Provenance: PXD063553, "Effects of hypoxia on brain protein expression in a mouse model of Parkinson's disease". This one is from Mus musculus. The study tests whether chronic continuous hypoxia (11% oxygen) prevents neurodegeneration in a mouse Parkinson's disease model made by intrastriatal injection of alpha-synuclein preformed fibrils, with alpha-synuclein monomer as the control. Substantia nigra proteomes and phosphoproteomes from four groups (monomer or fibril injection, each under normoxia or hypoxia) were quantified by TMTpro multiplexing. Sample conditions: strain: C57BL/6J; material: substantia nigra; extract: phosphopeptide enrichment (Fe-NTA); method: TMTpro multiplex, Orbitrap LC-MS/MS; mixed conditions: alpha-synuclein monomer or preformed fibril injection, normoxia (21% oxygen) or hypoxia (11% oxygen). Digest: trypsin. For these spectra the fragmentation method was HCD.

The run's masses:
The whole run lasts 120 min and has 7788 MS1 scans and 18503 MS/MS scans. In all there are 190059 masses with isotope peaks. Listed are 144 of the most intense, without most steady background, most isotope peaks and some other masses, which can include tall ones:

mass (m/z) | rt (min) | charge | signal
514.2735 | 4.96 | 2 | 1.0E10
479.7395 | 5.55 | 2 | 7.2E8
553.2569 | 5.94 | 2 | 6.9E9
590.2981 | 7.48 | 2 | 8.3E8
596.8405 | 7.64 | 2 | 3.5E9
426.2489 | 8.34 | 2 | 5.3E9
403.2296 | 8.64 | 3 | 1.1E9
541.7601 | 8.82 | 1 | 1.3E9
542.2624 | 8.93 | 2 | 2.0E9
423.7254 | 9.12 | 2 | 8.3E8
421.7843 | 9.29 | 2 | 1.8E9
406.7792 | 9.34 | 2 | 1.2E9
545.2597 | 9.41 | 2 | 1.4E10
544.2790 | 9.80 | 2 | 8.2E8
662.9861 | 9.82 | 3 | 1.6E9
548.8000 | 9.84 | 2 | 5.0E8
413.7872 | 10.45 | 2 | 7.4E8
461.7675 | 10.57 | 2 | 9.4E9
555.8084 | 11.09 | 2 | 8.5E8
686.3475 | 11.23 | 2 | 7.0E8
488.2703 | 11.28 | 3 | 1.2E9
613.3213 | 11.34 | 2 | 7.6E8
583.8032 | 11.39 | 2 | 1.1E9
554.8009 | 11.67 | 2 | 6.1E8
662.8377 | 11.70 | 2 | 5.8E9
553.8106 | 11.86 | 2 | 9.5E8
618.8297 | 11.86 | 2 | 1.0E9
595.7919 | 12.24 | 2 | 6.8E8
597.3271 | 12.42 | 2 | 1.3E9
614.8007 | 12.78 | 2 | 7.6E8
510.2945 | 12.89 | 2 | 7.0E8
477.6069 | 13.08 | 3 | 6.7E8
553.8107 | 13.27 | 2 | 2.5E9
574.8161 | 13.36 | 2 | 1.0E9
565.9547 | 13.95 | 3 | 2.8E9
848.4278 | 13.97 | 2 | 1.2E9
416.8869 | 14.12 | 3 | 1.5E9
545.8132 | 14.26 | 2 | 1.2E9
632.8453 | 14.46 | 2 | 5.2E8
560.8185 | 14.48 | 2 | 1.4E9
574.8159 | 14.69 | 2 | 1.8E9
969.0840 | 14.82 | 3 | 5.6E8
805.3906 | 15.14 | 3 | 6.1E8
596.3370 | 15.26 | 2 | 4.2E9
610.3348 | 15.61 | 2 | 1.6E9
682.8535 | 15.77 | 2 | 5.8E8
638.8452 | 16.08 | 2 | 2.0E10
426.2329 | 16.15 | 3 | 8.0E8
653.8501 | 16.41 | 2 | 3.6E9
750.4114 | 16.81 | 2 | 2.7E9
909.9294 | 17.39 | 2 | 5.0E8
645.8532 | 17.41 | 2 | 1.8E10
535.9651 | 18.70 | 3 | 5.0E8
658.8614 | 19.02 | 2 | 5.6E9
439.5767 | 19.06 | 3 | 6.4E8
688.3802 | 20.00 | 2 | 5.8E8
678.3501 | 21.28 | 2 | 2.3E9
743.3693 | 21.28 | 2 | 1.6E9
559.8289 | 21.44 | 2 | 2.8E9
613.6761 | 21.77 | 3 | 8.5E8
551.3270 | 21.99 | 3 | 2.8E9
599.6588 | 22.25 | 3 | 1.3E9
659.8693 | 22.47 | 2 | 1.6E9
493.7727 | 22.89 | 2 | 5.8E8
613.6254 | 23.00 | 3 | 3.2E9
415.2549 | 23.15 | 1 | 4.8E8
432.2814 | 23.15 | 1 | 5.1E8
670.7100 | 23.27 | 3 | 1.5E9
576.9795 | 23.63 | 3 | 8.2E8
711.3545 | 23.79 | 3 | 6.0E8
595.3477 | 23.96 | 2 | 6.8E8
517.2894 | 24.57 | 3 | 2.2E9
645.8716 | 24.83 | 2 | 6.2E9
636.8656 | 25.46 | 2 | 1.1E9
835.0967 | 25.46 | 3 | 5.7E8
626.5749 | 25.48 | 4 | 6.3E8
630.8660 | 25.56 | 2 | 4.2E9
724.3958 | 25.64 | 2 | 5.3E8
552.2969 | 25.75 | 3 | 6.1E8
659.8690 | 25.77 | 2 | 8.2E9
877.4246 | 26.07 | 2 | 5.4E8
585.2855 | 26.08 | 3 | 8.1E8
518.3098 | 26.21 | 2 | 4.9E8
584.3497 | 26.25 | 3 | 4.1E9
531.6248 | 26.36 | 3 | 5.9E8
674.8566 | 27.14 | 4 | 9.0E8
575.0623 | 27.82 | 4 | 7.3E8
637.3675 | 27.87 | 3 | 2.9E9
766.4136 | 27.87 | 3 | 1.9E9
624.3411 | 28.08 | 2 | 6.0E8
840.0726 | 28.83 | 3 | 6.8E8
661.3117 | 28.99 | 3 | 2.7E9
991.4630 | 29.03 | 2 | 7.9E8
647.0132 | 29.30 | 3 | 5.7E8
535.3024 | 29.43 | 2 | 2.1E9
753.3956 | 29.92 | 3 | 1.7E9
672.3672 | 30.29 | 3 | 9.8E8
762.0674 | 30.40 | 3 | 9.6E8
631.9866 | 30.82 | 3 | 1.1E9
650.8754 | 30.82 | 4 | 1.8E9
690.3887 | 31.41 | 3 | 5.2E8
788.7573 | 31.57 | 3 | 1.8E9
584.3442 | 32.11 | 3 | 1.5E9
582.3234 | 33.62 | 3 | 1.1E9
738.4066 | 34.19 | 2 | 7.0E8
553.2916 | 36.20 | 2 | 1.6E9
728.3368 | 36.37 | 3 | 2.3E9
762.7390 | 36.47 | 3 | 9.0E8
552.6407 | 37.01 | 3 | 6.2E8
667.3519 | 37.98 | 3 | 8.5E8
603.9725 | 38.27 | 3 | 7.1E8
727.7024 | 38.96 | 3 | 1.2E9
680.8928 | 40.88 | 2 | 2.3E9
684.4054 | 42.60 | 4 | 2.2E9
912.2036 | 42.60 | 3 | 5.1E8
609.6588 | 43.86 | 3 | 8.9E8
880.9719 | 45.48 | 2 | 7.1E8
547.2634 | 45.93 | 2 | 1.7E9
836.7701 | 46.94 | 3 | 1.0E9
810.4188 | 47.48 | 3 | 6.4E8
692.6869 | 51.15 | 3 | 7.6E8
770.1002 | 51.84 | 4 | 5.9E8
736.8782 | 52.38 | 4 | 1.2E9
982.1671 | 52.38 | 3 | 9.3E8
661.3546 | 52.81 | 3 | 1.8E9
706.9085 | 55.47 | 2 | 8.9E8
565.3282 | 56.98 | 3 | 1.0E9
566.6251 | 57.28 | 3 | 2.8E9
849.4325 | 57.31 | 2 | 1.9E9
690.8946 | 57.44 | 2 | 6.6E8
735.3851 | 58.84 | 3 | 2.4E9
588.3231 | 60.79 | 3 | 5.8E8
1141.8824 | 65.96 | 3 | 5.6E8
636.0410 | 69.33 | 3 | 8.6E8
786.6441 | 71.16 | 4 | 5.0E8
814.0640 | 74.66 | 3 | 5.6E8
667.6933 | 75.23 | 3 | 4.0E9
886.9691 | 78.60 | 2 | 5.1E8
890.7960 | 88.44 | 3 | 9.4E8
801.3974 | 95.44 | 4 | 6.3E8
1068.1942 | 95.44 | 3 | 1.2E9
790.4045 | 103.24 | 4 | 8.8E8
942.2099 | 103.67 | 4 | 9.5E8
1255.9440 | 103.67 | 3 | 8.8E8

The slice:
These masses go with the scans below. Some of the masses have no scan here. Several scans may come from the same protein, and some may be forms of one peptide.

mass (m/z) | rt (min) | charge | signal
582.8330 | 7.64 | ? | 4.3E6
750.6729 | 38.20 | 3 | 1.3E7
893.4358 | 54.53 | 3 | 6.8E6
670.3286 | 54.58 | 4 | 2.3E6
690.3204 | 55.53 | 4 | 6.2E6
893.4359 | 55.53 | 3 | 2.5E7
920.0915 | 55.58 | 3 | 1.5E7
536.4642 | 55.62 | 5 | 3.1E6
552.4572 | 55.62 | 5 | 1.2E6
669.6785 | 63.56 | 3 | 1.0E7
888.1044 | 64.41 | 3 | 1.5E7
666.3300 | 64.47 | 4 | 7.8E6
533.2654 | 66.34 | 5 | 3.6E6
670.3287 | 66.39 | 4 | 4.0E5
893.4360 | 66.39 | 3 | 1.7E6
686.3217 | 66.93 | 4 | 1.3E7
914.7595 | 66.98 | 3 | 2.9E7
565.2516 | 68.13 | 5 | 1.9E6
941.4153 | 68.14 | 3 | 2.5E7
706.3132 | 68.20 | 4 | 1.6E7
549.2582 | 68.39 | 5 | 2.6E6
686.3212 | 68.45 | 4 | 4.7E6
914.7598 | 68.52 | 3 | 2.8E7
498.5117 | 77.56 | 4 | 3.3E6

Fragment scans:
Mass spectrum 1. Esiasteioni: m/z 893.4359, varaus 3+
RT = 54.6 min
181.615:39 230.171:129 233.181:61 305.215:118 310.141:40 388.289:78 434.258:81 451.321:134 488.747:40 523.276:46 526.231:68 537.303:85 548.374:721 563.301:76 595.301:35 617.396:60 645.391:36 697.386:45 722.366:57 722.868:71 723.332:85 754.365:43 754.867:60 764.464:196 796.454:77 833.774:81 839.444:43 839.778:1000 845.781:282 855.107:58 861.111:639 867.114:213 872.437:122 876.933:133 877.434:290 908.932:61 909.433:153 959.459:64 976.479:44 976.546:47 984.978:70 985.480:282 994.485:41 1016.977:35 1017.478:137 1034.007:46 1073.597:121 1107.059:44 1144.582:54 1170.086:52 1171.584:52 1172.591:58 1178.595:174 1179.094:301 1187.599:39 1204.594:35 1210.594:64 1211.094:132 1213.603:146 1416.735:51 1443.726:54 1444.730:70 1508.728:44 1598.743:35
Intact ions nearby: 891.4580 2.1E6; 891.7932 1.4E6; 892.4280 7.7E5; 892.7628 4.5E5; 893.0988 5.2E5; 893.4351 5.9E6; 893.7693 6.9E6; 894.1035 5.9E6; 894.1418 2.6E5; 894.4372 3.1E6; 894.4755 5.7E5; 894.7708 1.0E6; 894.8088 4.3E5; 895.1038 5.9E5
Ion assignments: 451.321 (y1), 548.374 (y2), 1171.584 (y7), 434.258 (b1), 563.301 (b2), 723.332 (b3), 976.479 (b5), 488.747 (b5^2), 754.365 (b10^2), 908.932 (b13^2), 617.396 (y3-98), 764.464 (y4-98), 976.546 (y6-98), 1073.597 (y7-98), 537.303 (y7-98^2), 959.459 (b5-17), 1443.726 (b10-64), 1016.977 (b15-98^2), 310.141 (int(PPD)), 305.215 (cleaved tag), 754.867 (b10^2 13C), 1172.591 (y7 13C), 1444.730 (b10-64 13C)
Match: (+304.21)-EEC(+57.02)PRPM(+15.99)SISPPDFS(+79.97)PK(+304.21) (0.99)

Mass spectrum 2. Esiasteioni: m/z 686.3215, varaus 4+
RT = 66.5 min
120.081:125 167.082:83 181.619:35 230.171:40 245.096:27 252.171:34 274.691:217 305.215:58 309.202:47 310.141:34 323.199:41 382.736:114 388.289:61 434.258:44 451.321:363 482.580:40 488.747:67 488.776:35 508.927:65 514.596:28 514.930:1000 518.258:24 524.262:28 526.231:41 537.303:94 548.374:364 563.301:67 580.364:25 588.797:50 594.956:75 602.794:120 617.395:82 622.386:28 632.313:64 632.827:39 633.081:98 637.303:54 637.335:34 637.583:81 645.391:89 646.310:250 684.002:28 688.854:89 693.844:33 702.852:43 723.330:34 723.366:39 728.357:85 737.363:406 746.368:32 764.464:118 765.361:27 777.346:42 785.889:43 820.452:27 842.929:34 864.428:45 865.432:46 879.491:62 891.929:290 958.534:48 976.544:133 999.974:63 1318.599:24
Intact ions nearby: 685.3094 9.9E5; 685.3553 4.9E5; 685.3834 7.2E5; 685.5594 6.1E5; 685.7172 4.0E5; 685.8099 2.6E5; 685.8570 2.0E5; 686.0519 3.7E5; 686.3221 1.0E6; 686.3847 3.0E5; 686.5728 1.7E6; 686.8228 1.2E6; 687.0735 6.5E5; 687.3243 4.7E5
Compared with scan 1, the neutral mass is about 63.97 Da heavier. Shared peaks include scan 1's b1, b2, b3, b5^2, y1 and y2.
Ion assignments: 451.321 (y1), 548.374 (y2), 274.691 (y2^2), 434.258 (b1), 563.301 (b2), 723.330 (b3), 488.747 (b5^2), 602.794 (b7^2), 646.310 (b8^2), 702.852 (b9^2), 617.395 (y3-98), 309.202 (y3-98^2), 764.464 (y4-98), 382.736 (y4-98^2), 879.491 (y5-98), 976.544 (y6-98), 488.776 (y6-98^2), 537.303 (y7-98^2), 637.303 (b8-18^2), 693.844 (b9-18^2), 737.363 (b10-98^2), 777.346 (b10-18^2), 785.889 (b11-98^2), 891.929 (b13-98^2), 310.141 (int(PPD)), 120.081 (imm(F)), 305.215 (cleaved tag)
Match: (+304.21)-EEC(+57.02)PRPMSIS(+79.97)PPDFS(+79.97)PK(+304.21) (0.95); else (+304.21)-EEC(+57.02)PRPMS(+79.97)ISPPDFS(+79.97)PK(+304.21) (0.05)
These differ only in where the modification sits.

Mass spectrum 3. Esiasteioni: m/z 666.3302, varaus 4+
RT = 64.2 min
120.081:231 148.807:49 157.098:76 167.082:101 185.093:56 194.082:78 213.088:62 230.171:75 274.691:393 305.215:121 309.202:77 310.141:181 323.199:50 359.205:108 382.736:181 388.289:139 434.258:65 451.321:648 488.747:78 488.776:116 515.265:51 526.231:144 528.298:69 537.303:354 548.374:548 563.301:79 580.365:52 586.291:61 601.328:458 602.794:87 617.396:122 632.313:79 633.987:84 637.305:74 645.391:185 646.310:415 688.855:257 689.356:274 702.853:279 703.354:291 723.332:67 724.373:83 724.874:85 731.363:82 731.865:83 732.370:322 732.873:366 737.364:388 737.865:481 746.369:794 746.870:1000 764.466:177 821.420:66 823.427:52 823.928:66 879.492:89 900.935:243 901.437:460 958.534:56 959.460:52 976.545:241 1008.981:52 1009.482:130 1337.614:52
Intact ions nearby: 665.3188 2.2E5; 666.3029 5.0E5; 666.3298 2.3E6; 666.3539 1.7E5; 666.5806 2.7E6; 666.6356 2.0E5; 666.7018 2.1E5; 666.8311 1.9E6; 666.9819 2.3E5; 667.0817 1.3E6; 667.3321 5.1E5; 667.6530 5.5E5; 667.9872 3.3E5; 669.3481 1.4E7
Relative to scan 2, the neutral mass is about 79.97 Da lighter. The peaks in common include that scan's b3, b5^2, b7^2, b8^2, b9^2, y1, y2 and y2^2.
Ion assignments: 451.321 (y1), 548.374 (y2), 274.691 (y2^2), 586.291 (y7^2), 434.258 (b1), 563.301 (b2), 723.332 (b3), 488.747 (b5^2), 602.794 (b7^2), 646.310 (b8^2), 702.853 (b9^2), 746.369 (b10^2), 900.935 (b13^2), 617.396 (y3-98), 309.202 (y3-98^2), 764.466 (y4-98), 382.736 (y4-98^2), 879.492 (y5-98), 976.545 (y6-98), 488.776 (y6-98^2), 537.303 (y7-98^2), 959.460 (b5-17), 637.305 (b8-18^2), 737.364 (b10-18^2), 1008.981 (b15-98^2), 157.098 (int(SP-28)), 167.082 (int(SP-18)), 185.093 (int(SP)), 213.088 (int(PD)), 310.141 (int(PPD)), 120.081 (imm(F)), 305.215 (cleaved tag), 703.354 (b9^2 13C), 737.865 (b10-18^2 13C), 746.870 (b10^2 13C), 901.437 (b13^2 13C)
Match: (+304.21)-EEC(+57.02)PRPMSISPPDFS(+79.97)PK(+304.21) (0.99)

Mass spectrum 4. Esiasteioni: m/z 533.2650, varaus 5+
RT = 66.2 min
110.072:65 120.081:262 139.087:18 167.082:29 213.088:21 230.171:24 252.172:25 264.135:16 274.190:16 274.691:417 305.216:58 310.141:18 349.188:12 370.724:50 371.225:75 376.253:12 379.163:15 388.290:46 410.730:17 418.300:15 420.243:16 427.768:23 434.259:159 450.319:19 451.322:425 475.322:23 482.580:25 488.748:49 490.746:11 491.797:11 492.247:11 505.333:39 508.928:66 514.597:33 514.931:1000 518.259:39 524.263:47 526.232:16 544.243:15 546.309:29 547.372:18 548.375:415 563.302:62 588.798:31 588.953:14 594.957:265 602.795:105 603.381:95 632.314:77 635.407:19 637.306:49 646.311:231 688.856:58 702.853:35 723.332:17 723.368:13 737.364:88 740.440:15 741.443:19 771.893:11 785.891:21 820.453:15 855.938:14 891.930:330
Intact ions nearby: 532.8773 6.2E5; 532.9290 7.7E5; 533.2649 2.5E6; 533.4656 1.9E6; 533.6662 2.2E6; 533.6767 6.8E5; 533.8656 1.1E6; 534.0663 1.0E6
Same neutral mass as scan 3, at another charge, but 2 min later. A modification may sit on another residue here, which would move the fragments between the two sites. Recurring here: that scan's b3, b5^2, b7^2, b8^2, b9^2, y1, y2 and y2^2.
Ion assignments: 451.322 (y1), 548.375 (y2), 274.691 (y2^2), 635.407 (y3), 546.309 (y7^2), 434.259 (b1), 563.302 (b2), 723.332 (b3), 488.748 (b5^2), 602.795 (b7^2), 646.311 (b8^2), 702.853 (b9^2), 637.306 (b8-18^2), 737.364 (b10-98^2), 785.891 (b11-98^2), 891.930 (b13-98^2), 213.088 (int(PD)), 310.141 (int(PPD)), 544.243 (int(PPDFS)), 120.081 (imm(F)), 305.216 (cleaved tag)
Match: (+304.21)-EEC(+57.02)PRPMSIS(+79.97)PPDFSPK(+304.21) (0.95)

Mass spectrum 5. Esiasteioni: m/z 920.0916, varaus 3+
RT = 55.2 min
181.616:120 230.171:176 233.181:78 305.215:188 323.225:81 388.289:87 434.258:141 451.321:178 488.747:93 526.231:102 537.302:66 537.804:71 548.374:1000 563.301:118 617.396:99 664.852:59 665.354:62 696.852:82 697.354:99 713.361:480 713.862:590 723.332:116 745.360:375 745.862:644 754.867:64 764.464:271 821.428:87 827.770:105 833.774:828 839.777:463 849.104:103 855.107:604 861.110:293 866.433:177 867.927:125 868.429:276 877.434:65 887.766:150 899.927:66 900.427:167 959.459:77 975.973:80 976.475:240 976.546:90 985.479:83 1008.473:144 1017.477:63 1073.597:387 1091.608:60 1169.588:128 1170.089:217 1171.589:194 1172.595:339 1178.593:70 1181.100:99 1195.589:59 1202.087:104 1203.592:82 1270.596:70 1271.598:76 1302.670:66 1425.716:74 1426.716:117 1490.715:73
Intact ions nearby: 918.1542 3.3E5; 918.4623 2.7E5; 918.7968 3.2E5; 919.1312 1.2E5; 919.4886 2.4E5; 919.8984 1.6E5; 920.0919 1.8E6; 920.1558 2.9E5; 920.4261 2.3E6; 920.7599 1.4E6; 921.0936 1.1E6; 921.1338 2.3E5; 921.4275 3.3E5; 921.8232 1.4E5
Relative to scan 1, the neutral mass is about 79.97 Da heavier. Shared peaks include that scan's b1, b2, b3, b5^2, y1 and y2.
Ion assignments: 451.321 (y1), 548.374 (y2), 434.258 (b1), 563.301 (b2), 723.332 (b3), 488.747 (b5^2), 617.396 (y3-98), 764.464 (y4-98), 976.546 (y6-98), 1073.597 (y7-98), 537.302 (y7-98^2), 959.459 (b5-17), 745.360 (b10-98^2), 899.927 (b13-98^2), 305.215 (cleaved tag), 537.804 (y7-98^2 13C), 745.862 (b10-98^2 13C)
Match: (+304.21)-EEC(+57.02)PRPM(+15.99)SIS(+79.97)PPDFS(+79.97)PK(+304.21) (0.90); else (+304.21)-EEC(+57.02)PRPM(+15.99)S(+79.97)ISPPDFS(+79.97)PK(+304.21) (0.05)
These differ only in where the modification sits.

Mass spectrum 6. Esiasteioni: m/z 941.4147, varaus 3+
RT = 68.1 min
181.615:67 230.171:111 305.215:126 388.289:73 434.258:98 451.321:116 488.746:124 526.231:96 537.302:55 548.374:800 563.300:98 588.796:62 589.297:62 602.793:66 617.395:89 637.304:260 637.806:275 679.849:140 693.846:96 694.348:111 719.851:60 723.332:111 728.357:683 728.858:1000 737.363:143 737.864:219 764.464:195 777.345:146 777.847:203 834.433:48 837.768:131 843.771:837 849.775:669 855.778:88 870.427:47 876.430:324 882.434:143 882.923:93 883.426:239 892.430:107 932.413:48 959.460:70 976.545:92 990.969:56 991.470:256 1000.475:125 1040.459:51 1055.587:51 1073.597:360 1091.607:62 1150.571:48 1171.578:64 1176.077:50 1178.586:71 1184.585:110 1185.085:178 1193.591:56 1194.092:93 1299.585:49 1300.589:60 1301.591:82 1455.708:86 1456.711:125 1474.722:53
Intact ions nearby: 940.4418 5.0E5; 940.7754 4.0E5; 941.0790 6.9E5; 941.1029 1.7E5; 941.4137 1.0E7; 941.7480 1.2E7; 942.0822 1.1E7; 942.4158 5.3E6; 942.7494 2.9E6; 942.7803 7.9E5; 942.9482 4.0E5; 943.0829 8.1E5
Relative to scan 2, this peptide measures about 79.97 Da heavier. Recurring here: that scan's b1, b2, b3, b5^2, b7^2, y1 and y2.
Ion assignments: 451.321 (y1), 548.374 (y2), 1171.578 (y7), 434.258 (b1), 563.300 (b2), 723.332 (b3), 488.746 (b5^2), 602.793 (b7^2), 617.395 (y3-98), 764.464 (y4-98), 976.545 (y6-98), 1073.597 (y7-98), 537.302 (y7-98^2), 959.460 (b5-17), 637.304 (b8-98^2), 693.846 (b9-98^2), 777.345 (b10-98^2), 305.215 (cleaved tag), 637.806 (b8-98^2 13C), 694.348 (b9-98^2 13C), 777.847 (b10-98^2 13C)
Match: (+304.21)-EEC(+57.02)PRPMS(+79.97)IS(+79.97)PPDFS(+79.97)PK(+304.21) (0.99)

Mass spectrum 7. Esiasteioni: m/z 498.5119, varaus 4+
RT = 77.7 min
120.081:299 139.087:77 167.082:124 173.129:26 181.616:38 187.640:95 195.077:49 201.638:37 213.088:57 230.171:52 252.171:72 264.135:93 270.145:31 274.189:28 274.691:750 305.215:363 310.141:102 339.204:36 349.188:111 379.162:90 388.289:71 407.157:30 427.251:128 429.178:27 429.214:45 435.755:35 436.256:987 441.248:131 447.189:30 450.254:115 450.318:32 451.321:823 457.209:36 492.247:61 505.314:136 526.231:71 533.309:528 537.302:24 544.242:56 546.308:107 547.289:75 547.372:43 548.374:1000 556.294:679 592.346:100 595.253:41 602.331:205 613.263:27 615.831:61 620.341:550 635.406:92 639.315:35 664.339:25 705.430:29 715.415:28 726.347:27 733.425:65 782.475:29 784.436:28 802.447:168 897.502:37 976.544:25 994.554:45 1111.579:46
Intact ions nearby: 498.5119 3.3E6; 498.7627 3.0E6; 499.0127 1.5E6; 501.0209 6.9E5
Relative to scan 4, the neutral mass is about 671.27 Da lighter. Recurring here: scan 4's y1, y2, y2^2, y3 and y7^2.
Ion assignments: 451.321 (y1), 548.374 (y2), 274.691 (y2^2), 635.406 (y3), 782.475 (y4), 897.502 (y5), 994.554 (y6), 546.308 (y7^2), 533.309 (b2), 620.341 (b3), 733.425 (b4), 976.544 (y6-18), 537.302 (y7-18^2), 602.331 (b3-18), 715.415 (b4-18), 802.447 (b5-98), 1111.579 (b8-98), 505.314 (a2), 592.346 (a3), 705.430 (a4), 213.088 (int(PD)), 310.141 (int(PPD)), 447.189 (int(PDFS)), 457.209 (int(PPDF)), 544.242 (int(PPDFS)), 120.081 (imm(F)), 305.215 (cleaved tag)
Match: (+304.21)-PMSIS(+79.97)PPDFSPK(+304.21) (0.99)

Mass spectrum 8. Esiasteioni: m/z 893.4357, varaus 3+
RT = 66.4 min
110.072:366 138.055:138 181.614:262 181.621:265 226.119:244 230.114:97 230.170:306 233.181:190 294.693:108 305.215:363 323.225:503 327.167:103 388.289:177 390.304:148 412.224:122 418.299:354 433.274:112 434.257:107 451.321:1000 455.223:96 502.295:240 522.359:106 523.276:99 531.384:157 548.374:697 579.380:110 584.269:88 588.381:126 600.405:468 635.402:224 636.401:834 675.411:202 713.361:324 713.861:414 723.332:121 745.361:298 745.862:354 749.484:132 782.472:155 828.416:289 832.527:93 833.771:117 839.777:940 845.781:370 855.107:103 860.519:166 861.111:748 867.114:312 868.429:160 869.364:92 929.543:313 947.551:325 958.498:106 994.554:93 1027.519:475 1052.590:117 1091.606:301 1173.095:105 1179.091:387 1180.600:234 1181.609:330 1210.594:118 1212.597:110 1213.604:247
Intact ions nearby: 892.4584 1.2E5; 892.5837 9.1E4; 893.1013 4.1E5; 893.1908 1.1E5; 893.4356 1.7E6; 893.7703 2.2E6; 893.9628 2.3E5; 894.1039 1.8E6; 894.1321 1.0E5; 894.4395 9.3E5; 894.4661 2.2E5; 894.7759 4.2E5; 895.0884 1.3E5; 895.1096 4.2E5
The same precursor as scan 1, but 12 min later. A modification may sit on another residue here, which would move the fragments between the two sites. The peaks in common include that scan's b1, b3, y1 and y2.
Ion assignments: 451.321 (y1), 548.374 (y2), 635.402 (y3), 782.472 (y4), 994.554 (y6), 1091.606 (y7), 434.257 (b1), 723.332 (b3), 745.361 (b10-98^2), 305.215 (cleaved tag), 745.862 (b10-98^2 13C)
Match: (+304.21)-EEC(+57.02)PRPM(+15.99)SIS(+79.97)PPDFSPK(+304.21) (0.85); else (+304.21)-EEC(+57.02)PRPM(+15.99)S(+79.97)ISPPDFSPK(+304.21) (0.15)
These differ only in where the modification sits.

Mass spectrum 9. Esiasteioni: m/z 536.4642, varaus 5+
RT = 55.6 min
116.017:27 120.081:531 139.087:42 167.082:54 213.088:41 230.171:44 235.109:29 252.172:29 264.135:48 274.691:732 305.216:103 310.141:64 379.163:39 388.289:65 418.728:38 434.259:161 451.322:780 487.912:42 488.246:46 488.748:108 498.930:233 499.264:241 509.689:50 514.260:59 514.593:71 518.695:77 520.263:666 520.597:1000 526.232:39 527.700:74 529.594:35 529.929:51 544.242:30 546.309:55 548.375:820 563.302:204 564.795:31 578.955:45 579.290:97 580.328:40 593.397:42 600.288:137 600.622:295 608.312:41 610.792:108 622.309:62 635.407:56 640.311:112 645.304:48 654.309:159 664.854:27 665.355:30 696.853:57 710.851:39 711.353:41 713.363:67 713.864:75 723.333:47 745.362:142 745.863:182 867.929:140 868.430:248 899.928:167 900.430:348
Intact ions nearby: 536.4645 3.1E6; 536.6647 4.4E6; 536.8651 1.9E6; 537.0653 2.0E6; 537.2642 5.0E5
Same neutral mass as scan 8, in a different charge state, but 11 min earlier. Shared peaks include that scan's b1, b3, y1, y2 and y3.
Ion assignments: 451.322 (y1), 548.375 (y2), 274.691 (y2^2), 635.407 (y3), 546.309 (y7^2), 434.259 (b1), 563.302 (b2), 723.333 (b3), 488.748 (b5^2), 610.792 (b7^2), 654.309 (b8^2), 710.851 (b9^2), 645.304 (b8-18^2), 745.362 (b10-98^2), 899.928 (b13-98^2), 213.088 (int(PD)), 235.109 (int(FS)), 310.141 (int(PPD)), 544.242 (int(PPDFS)), 120.081 (imm(F)), 305.216 (cleaved tag), 711.353 (b9^2 13C), 745.863 (b10-98^2 13C), 900.430 (b13-98^2 13C)
Match: (+304.21)-EEC(+57.02)PRPM(+15.99)SIS(+79.97)PPDFSPK(+304.21) (0.95)

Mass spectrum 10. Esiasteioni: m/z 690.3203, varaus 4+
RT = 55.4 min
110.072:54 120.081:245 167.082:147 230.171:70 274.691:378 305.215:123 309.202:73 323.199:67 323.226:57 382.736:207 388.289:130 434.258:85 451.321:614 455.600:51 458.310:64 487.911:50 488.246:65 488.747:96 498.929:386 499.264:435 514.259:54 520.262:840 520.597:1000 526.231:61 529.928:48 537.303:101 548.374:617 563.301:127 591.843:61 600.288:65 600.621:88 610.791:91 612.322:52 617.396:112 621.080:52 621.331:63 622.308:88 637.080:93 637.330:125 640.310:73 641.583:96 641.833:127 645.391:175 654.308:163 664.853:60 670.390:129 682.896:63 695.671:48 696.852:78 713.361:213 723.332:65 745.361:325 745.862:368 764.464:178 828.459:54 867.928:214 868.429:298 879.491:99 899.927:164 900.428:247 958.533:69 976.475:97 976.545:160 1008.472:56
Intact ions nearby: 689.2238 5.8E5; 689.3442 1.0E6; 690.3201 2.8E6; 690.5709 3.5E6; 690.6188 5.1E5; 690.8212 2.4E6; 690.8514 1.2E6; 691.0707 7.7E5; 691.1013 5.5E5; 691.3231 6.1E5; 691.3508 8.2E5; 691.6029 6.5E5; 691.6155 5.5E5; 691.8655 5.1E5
The same neutral mass as scan 5, in a different charge state and at about the same time. Shared peaks include scan 5's b1, b2, b3, b5^2, y1 and y2.
Ion assignments: 451.321 (y1), 548.374 (y2), 274.691 (y2^2), 434.258 (b1), 563.301 (b2), 723.332 (b3), 488.747 (b5^2), 610.791 (b7^2), 654.308 (b8^2), 617.396 (y3-98), 309.202 (y3-98^2), 764.464 (y4-98), 382.736 (y4-98^2), 879.491 (y5-98), 976.545 (y6-98), 537.303 (y7-98^2), 745.361 (b10-98^2), 899.927 (b13-98^2), 120.081 (imm(F)), 305.215 (cleaved tag), 745.862 (b10-98^2 13C), 900.428 (b13-98^2 13C)
Match: (+304.21)-EEC(+57.02)PRPM(+15.99)SIS(+79.97)PPDFS(+79.97)PK(+304.21) (0.98)

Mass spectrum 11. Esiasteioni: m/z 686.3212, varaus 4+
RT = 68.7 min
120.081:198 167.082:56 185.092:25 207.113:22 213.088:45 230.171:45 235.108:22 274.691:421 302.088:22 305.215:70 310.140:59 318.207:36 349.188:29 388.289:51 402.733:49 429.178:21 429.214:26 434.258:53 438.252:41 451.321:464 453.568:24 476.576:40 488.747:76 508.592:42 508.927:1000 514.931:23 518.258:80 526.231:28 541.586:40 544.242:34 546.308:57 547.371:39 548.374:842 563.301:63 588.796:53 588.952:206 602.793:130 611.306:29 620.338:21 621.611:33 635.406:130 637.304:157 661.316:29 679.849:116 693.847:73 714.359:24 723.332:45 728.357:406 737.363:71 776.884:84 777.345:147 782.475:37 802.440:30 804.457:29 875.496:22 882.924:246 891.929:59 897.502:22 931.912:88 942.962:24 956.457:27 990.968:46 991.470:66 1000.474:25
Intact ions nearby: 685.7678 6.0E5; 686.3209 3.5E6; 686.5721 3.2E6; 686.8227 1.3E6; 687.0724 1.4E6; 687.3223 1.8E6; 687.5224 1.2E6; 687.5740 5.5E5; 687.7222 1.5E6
Same precursor as scan 2, but 2 min later. A modification may sit on another residue here, which would move the fragments between the two sites. Shared peaks include that scan's b1, b2, b3, b5^2, b7^2, y1, y2 and y2^2.
Ion assignments: 451.321 (y1), 548.374 (y2), 274.691 (y2^2), 635.406 (y3), 318.207 (y3^2), 782.475 (y4), 897.502 (y5), 546.308 (y7^2), 434.258 (b1), 563.301 (b2), 723.332 (b3), 488.747 (b5^2), 602.793 (b7^2), 637.304 (b8-98^2), 693.847 (b9-98^2), 777.345 (b10-98^2), 931.912 (b13-98^2), 167.082 (int(SP-18)), 185.092 (int(SP)), 207.113 (int(FS-28)), 213.088 (int(PD)), 235.108 (int(FS)), 310.140 (int(PPD)), 544.242 (int(PPDFS)), 120.081 (imm(F)), 305.215 (cleaved tag)
Match: (+304.21)-EEC(+57.02)PRPMS(+79.97)IS(+79.97)PPDFSPK(+304.21) (0.99)

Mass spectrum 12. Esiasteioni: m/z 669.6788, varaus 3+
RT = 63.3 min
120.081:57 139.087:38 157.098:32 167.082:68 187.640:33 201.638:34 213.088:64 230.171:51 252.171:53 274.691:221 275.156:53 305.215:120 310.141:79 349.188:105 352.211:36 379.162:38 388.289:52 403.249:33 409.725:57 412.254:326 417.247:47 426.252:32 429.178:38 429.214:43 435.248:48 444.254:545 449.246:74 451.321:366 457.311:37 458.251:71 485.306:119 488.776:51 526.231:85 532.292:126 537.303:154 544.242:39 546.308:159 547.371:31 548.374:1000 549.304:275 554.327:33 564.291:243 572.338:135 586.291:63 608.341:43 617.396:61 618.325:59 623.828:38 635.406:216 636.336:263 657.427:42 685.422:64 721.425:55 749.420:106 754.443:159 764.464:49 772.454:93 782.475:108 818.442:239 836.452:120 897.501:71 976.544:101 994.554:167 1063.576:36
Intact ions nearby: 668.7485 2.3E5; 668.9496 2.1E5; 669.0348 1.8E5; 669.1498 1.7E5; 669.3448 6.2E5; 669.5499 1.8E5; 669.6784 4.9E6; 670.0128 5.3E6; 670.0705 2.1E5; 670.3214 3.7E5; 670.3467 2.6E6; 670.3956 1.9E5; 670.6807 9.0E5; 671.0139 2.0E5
Compared with scan 7, the neutral mass is about 16.00 Da heavier. The peaks in common include that scan's y1, y2, y2^2, y3, y4, y5, y6 and y7^2. Shifted by that mass: that scan's b2 to 549.304, b3 to 636.336, b4 to 749.420.
Ion assignments: 451.321 (y1), 548.374 (y2), 274.691 (y2^2), 635.406 (y3), 782.475 (y4), 897.501 (y5), 994.554 (y6), 546.308 (y7^2), 549.304 (b2), 636.336 (b3), 749.420 (b4), 617.396 (y3-18), 764.464 (y4-18), 976.544 (y6-18), 488.776 (y6-18^2), 537.303 (y7-18^2), 485.306 (b2-64), 572.338 (b3-64), 618.325 (b3-18), 685.422 (b4-64), 818.442 (b5-98), 608.341 (a3), 721.425 (a4), 213.088 (int(PD)), 310.141 (int(PPD)), 544.242 (int(PPDFS)), 120.081 (imm(F)), 305.215 (cleaved tag)
Match: (+304.21)-PM(+15.99)SIS(+79.97)PPDFSPK(+304.21) (0.99)

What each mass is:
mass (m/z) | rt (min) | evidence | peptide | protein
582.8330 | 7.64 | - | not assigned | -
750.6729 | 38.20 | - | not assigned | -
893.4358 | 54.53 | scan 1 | (+304.21)-EEC(+57.02)PRPM(+15.99)SISPPDFS(+79.97)PK(+304.21) | Map1b
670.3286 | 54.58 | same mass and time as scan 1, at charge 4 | (+304.21)-EEC(+57.02)PRPM(+15.99)SISPPDFS(+79.97)PK(+304.21) | Map1b
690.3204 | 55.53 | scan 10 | (+304.21)-EEC(+57.02)PRPM(+15.99)SIS(+79.97)PPDFS(+79.97)PK(+304.21) | Map1b
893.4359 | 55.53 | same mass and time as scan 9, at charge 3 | (+304.21)-EEC(+57.02)PRPM(+15.99)SIS(+79.97)PPDFSPK(+304.21) | Map1b
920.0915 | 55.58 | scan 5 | (+304.21)-EEC(+57.02)PRPM(+15.99)SIS(+79.97)PPDFS(+79.97)PK(+304.21) (site uncertain) | Map1b
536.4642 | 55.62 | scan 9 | (+304.21)-EEC(+57.02)PRPM(+15.99)SIS(+79.97)PPDFSPK(+304.21) | Map1b
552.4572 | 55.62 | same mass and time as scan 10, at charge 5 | (+304.21)-EEC(+57.02)PRPM(+15.99)SIS(+79.97)PPDFS(+79.97)PK(+304.21) | Map1b
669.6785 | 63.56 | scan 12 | (+304.21)-PM(+15.99)SIS(+79.97)PPDFSPK(+304.21) | Map1b
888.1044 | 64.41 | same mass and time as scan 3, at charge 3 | (+304.21)-EEC(+57.02)PRPMSISPPDFS(+79.97)PK(+304.21) | Map1b
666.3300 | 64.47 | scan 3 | (+304.21)-EEC(+57.02)PRPMSISPPDFS(+79.97)PK(+304.21) | Map1b
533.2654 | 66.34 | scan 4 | (+304.21)-EEC(+57.02)PRPMSIS(+79.97)PPDFSPK(+304.21) | Map1b
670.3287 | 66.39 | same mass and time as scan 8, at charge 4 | (+304.21)-EEC(+57.02)PRPM(+15.99)SIS(+79.97)PPDFSPK(+304.21) (site uncertain) | Map1b
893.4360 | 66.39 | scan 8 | (+304.21)-EEC(+57.02)PRPM(+15.99)SIS(+79.97)PPDFSPK(+304.21) (site uncertain) | Map1b
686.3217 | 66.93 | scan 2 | (+304.21)-EEC(+57.02)PRPMSIS(+79.97)PPDFS(+79.97)PK(+304.21) (site uncertain) | Map1b
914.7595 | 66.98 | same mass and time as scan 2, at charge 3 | (+304.21)-EEC(+57.02)PRPMSIS(+79.97)PPDFS(+79.97)PK(+304.21) (site uncertain) | Map1b
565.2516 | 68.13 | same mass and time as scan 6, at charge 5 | (+304.21)-EEC(+57.02)PRPMS(+79.97)IS(+79.97)PPDFS(+79.97)PK(+304.21) | Map1b
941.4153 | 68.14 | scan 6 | (+304.21)-EEC(+57.02)PRPMS(+79.97)IS(+79.97)PPDFS(+79.97)PK(+304.21) | Map1b
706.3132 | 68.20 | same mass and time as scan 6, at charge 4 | (+304.21)-EEC(+57.02)PRPMS(+79.97)IS(+79.97)PPDFS(+79.97)PK(+304.21) | Map1b
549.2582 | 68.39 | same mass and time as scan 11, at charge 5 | (+304.21)-EEC(+57.02)PRPMS(+79.97)IS(+79.97)PPDFSPK(+304.21) | Map1b
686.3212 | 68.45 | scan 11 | (+304.21)-EEC(+57.02)PRPMS(+79.97)IS(+79.97)PPDFSPK(+304.21) | Map1b
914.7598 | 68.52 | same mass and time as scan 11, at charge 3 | (+304.21)-EEC(+57.02)PRPMS(+79.97)IS(+79.97)PPDFSPK(+304.21) | Map1b
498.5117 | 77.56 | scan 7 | (+304.21)-PMSIS(+79.97)PPDFSPK(+304.21) | Map1b

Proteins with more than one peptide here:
- Scans 1, 2, 3, 4, 5, 6, 7, 8, 9, 10, 11 and 12: 2 peptides of Microtubule-associated protein 1B (Map1b, P14873). These scans cover residues 1607-1623 of its 2464 residues.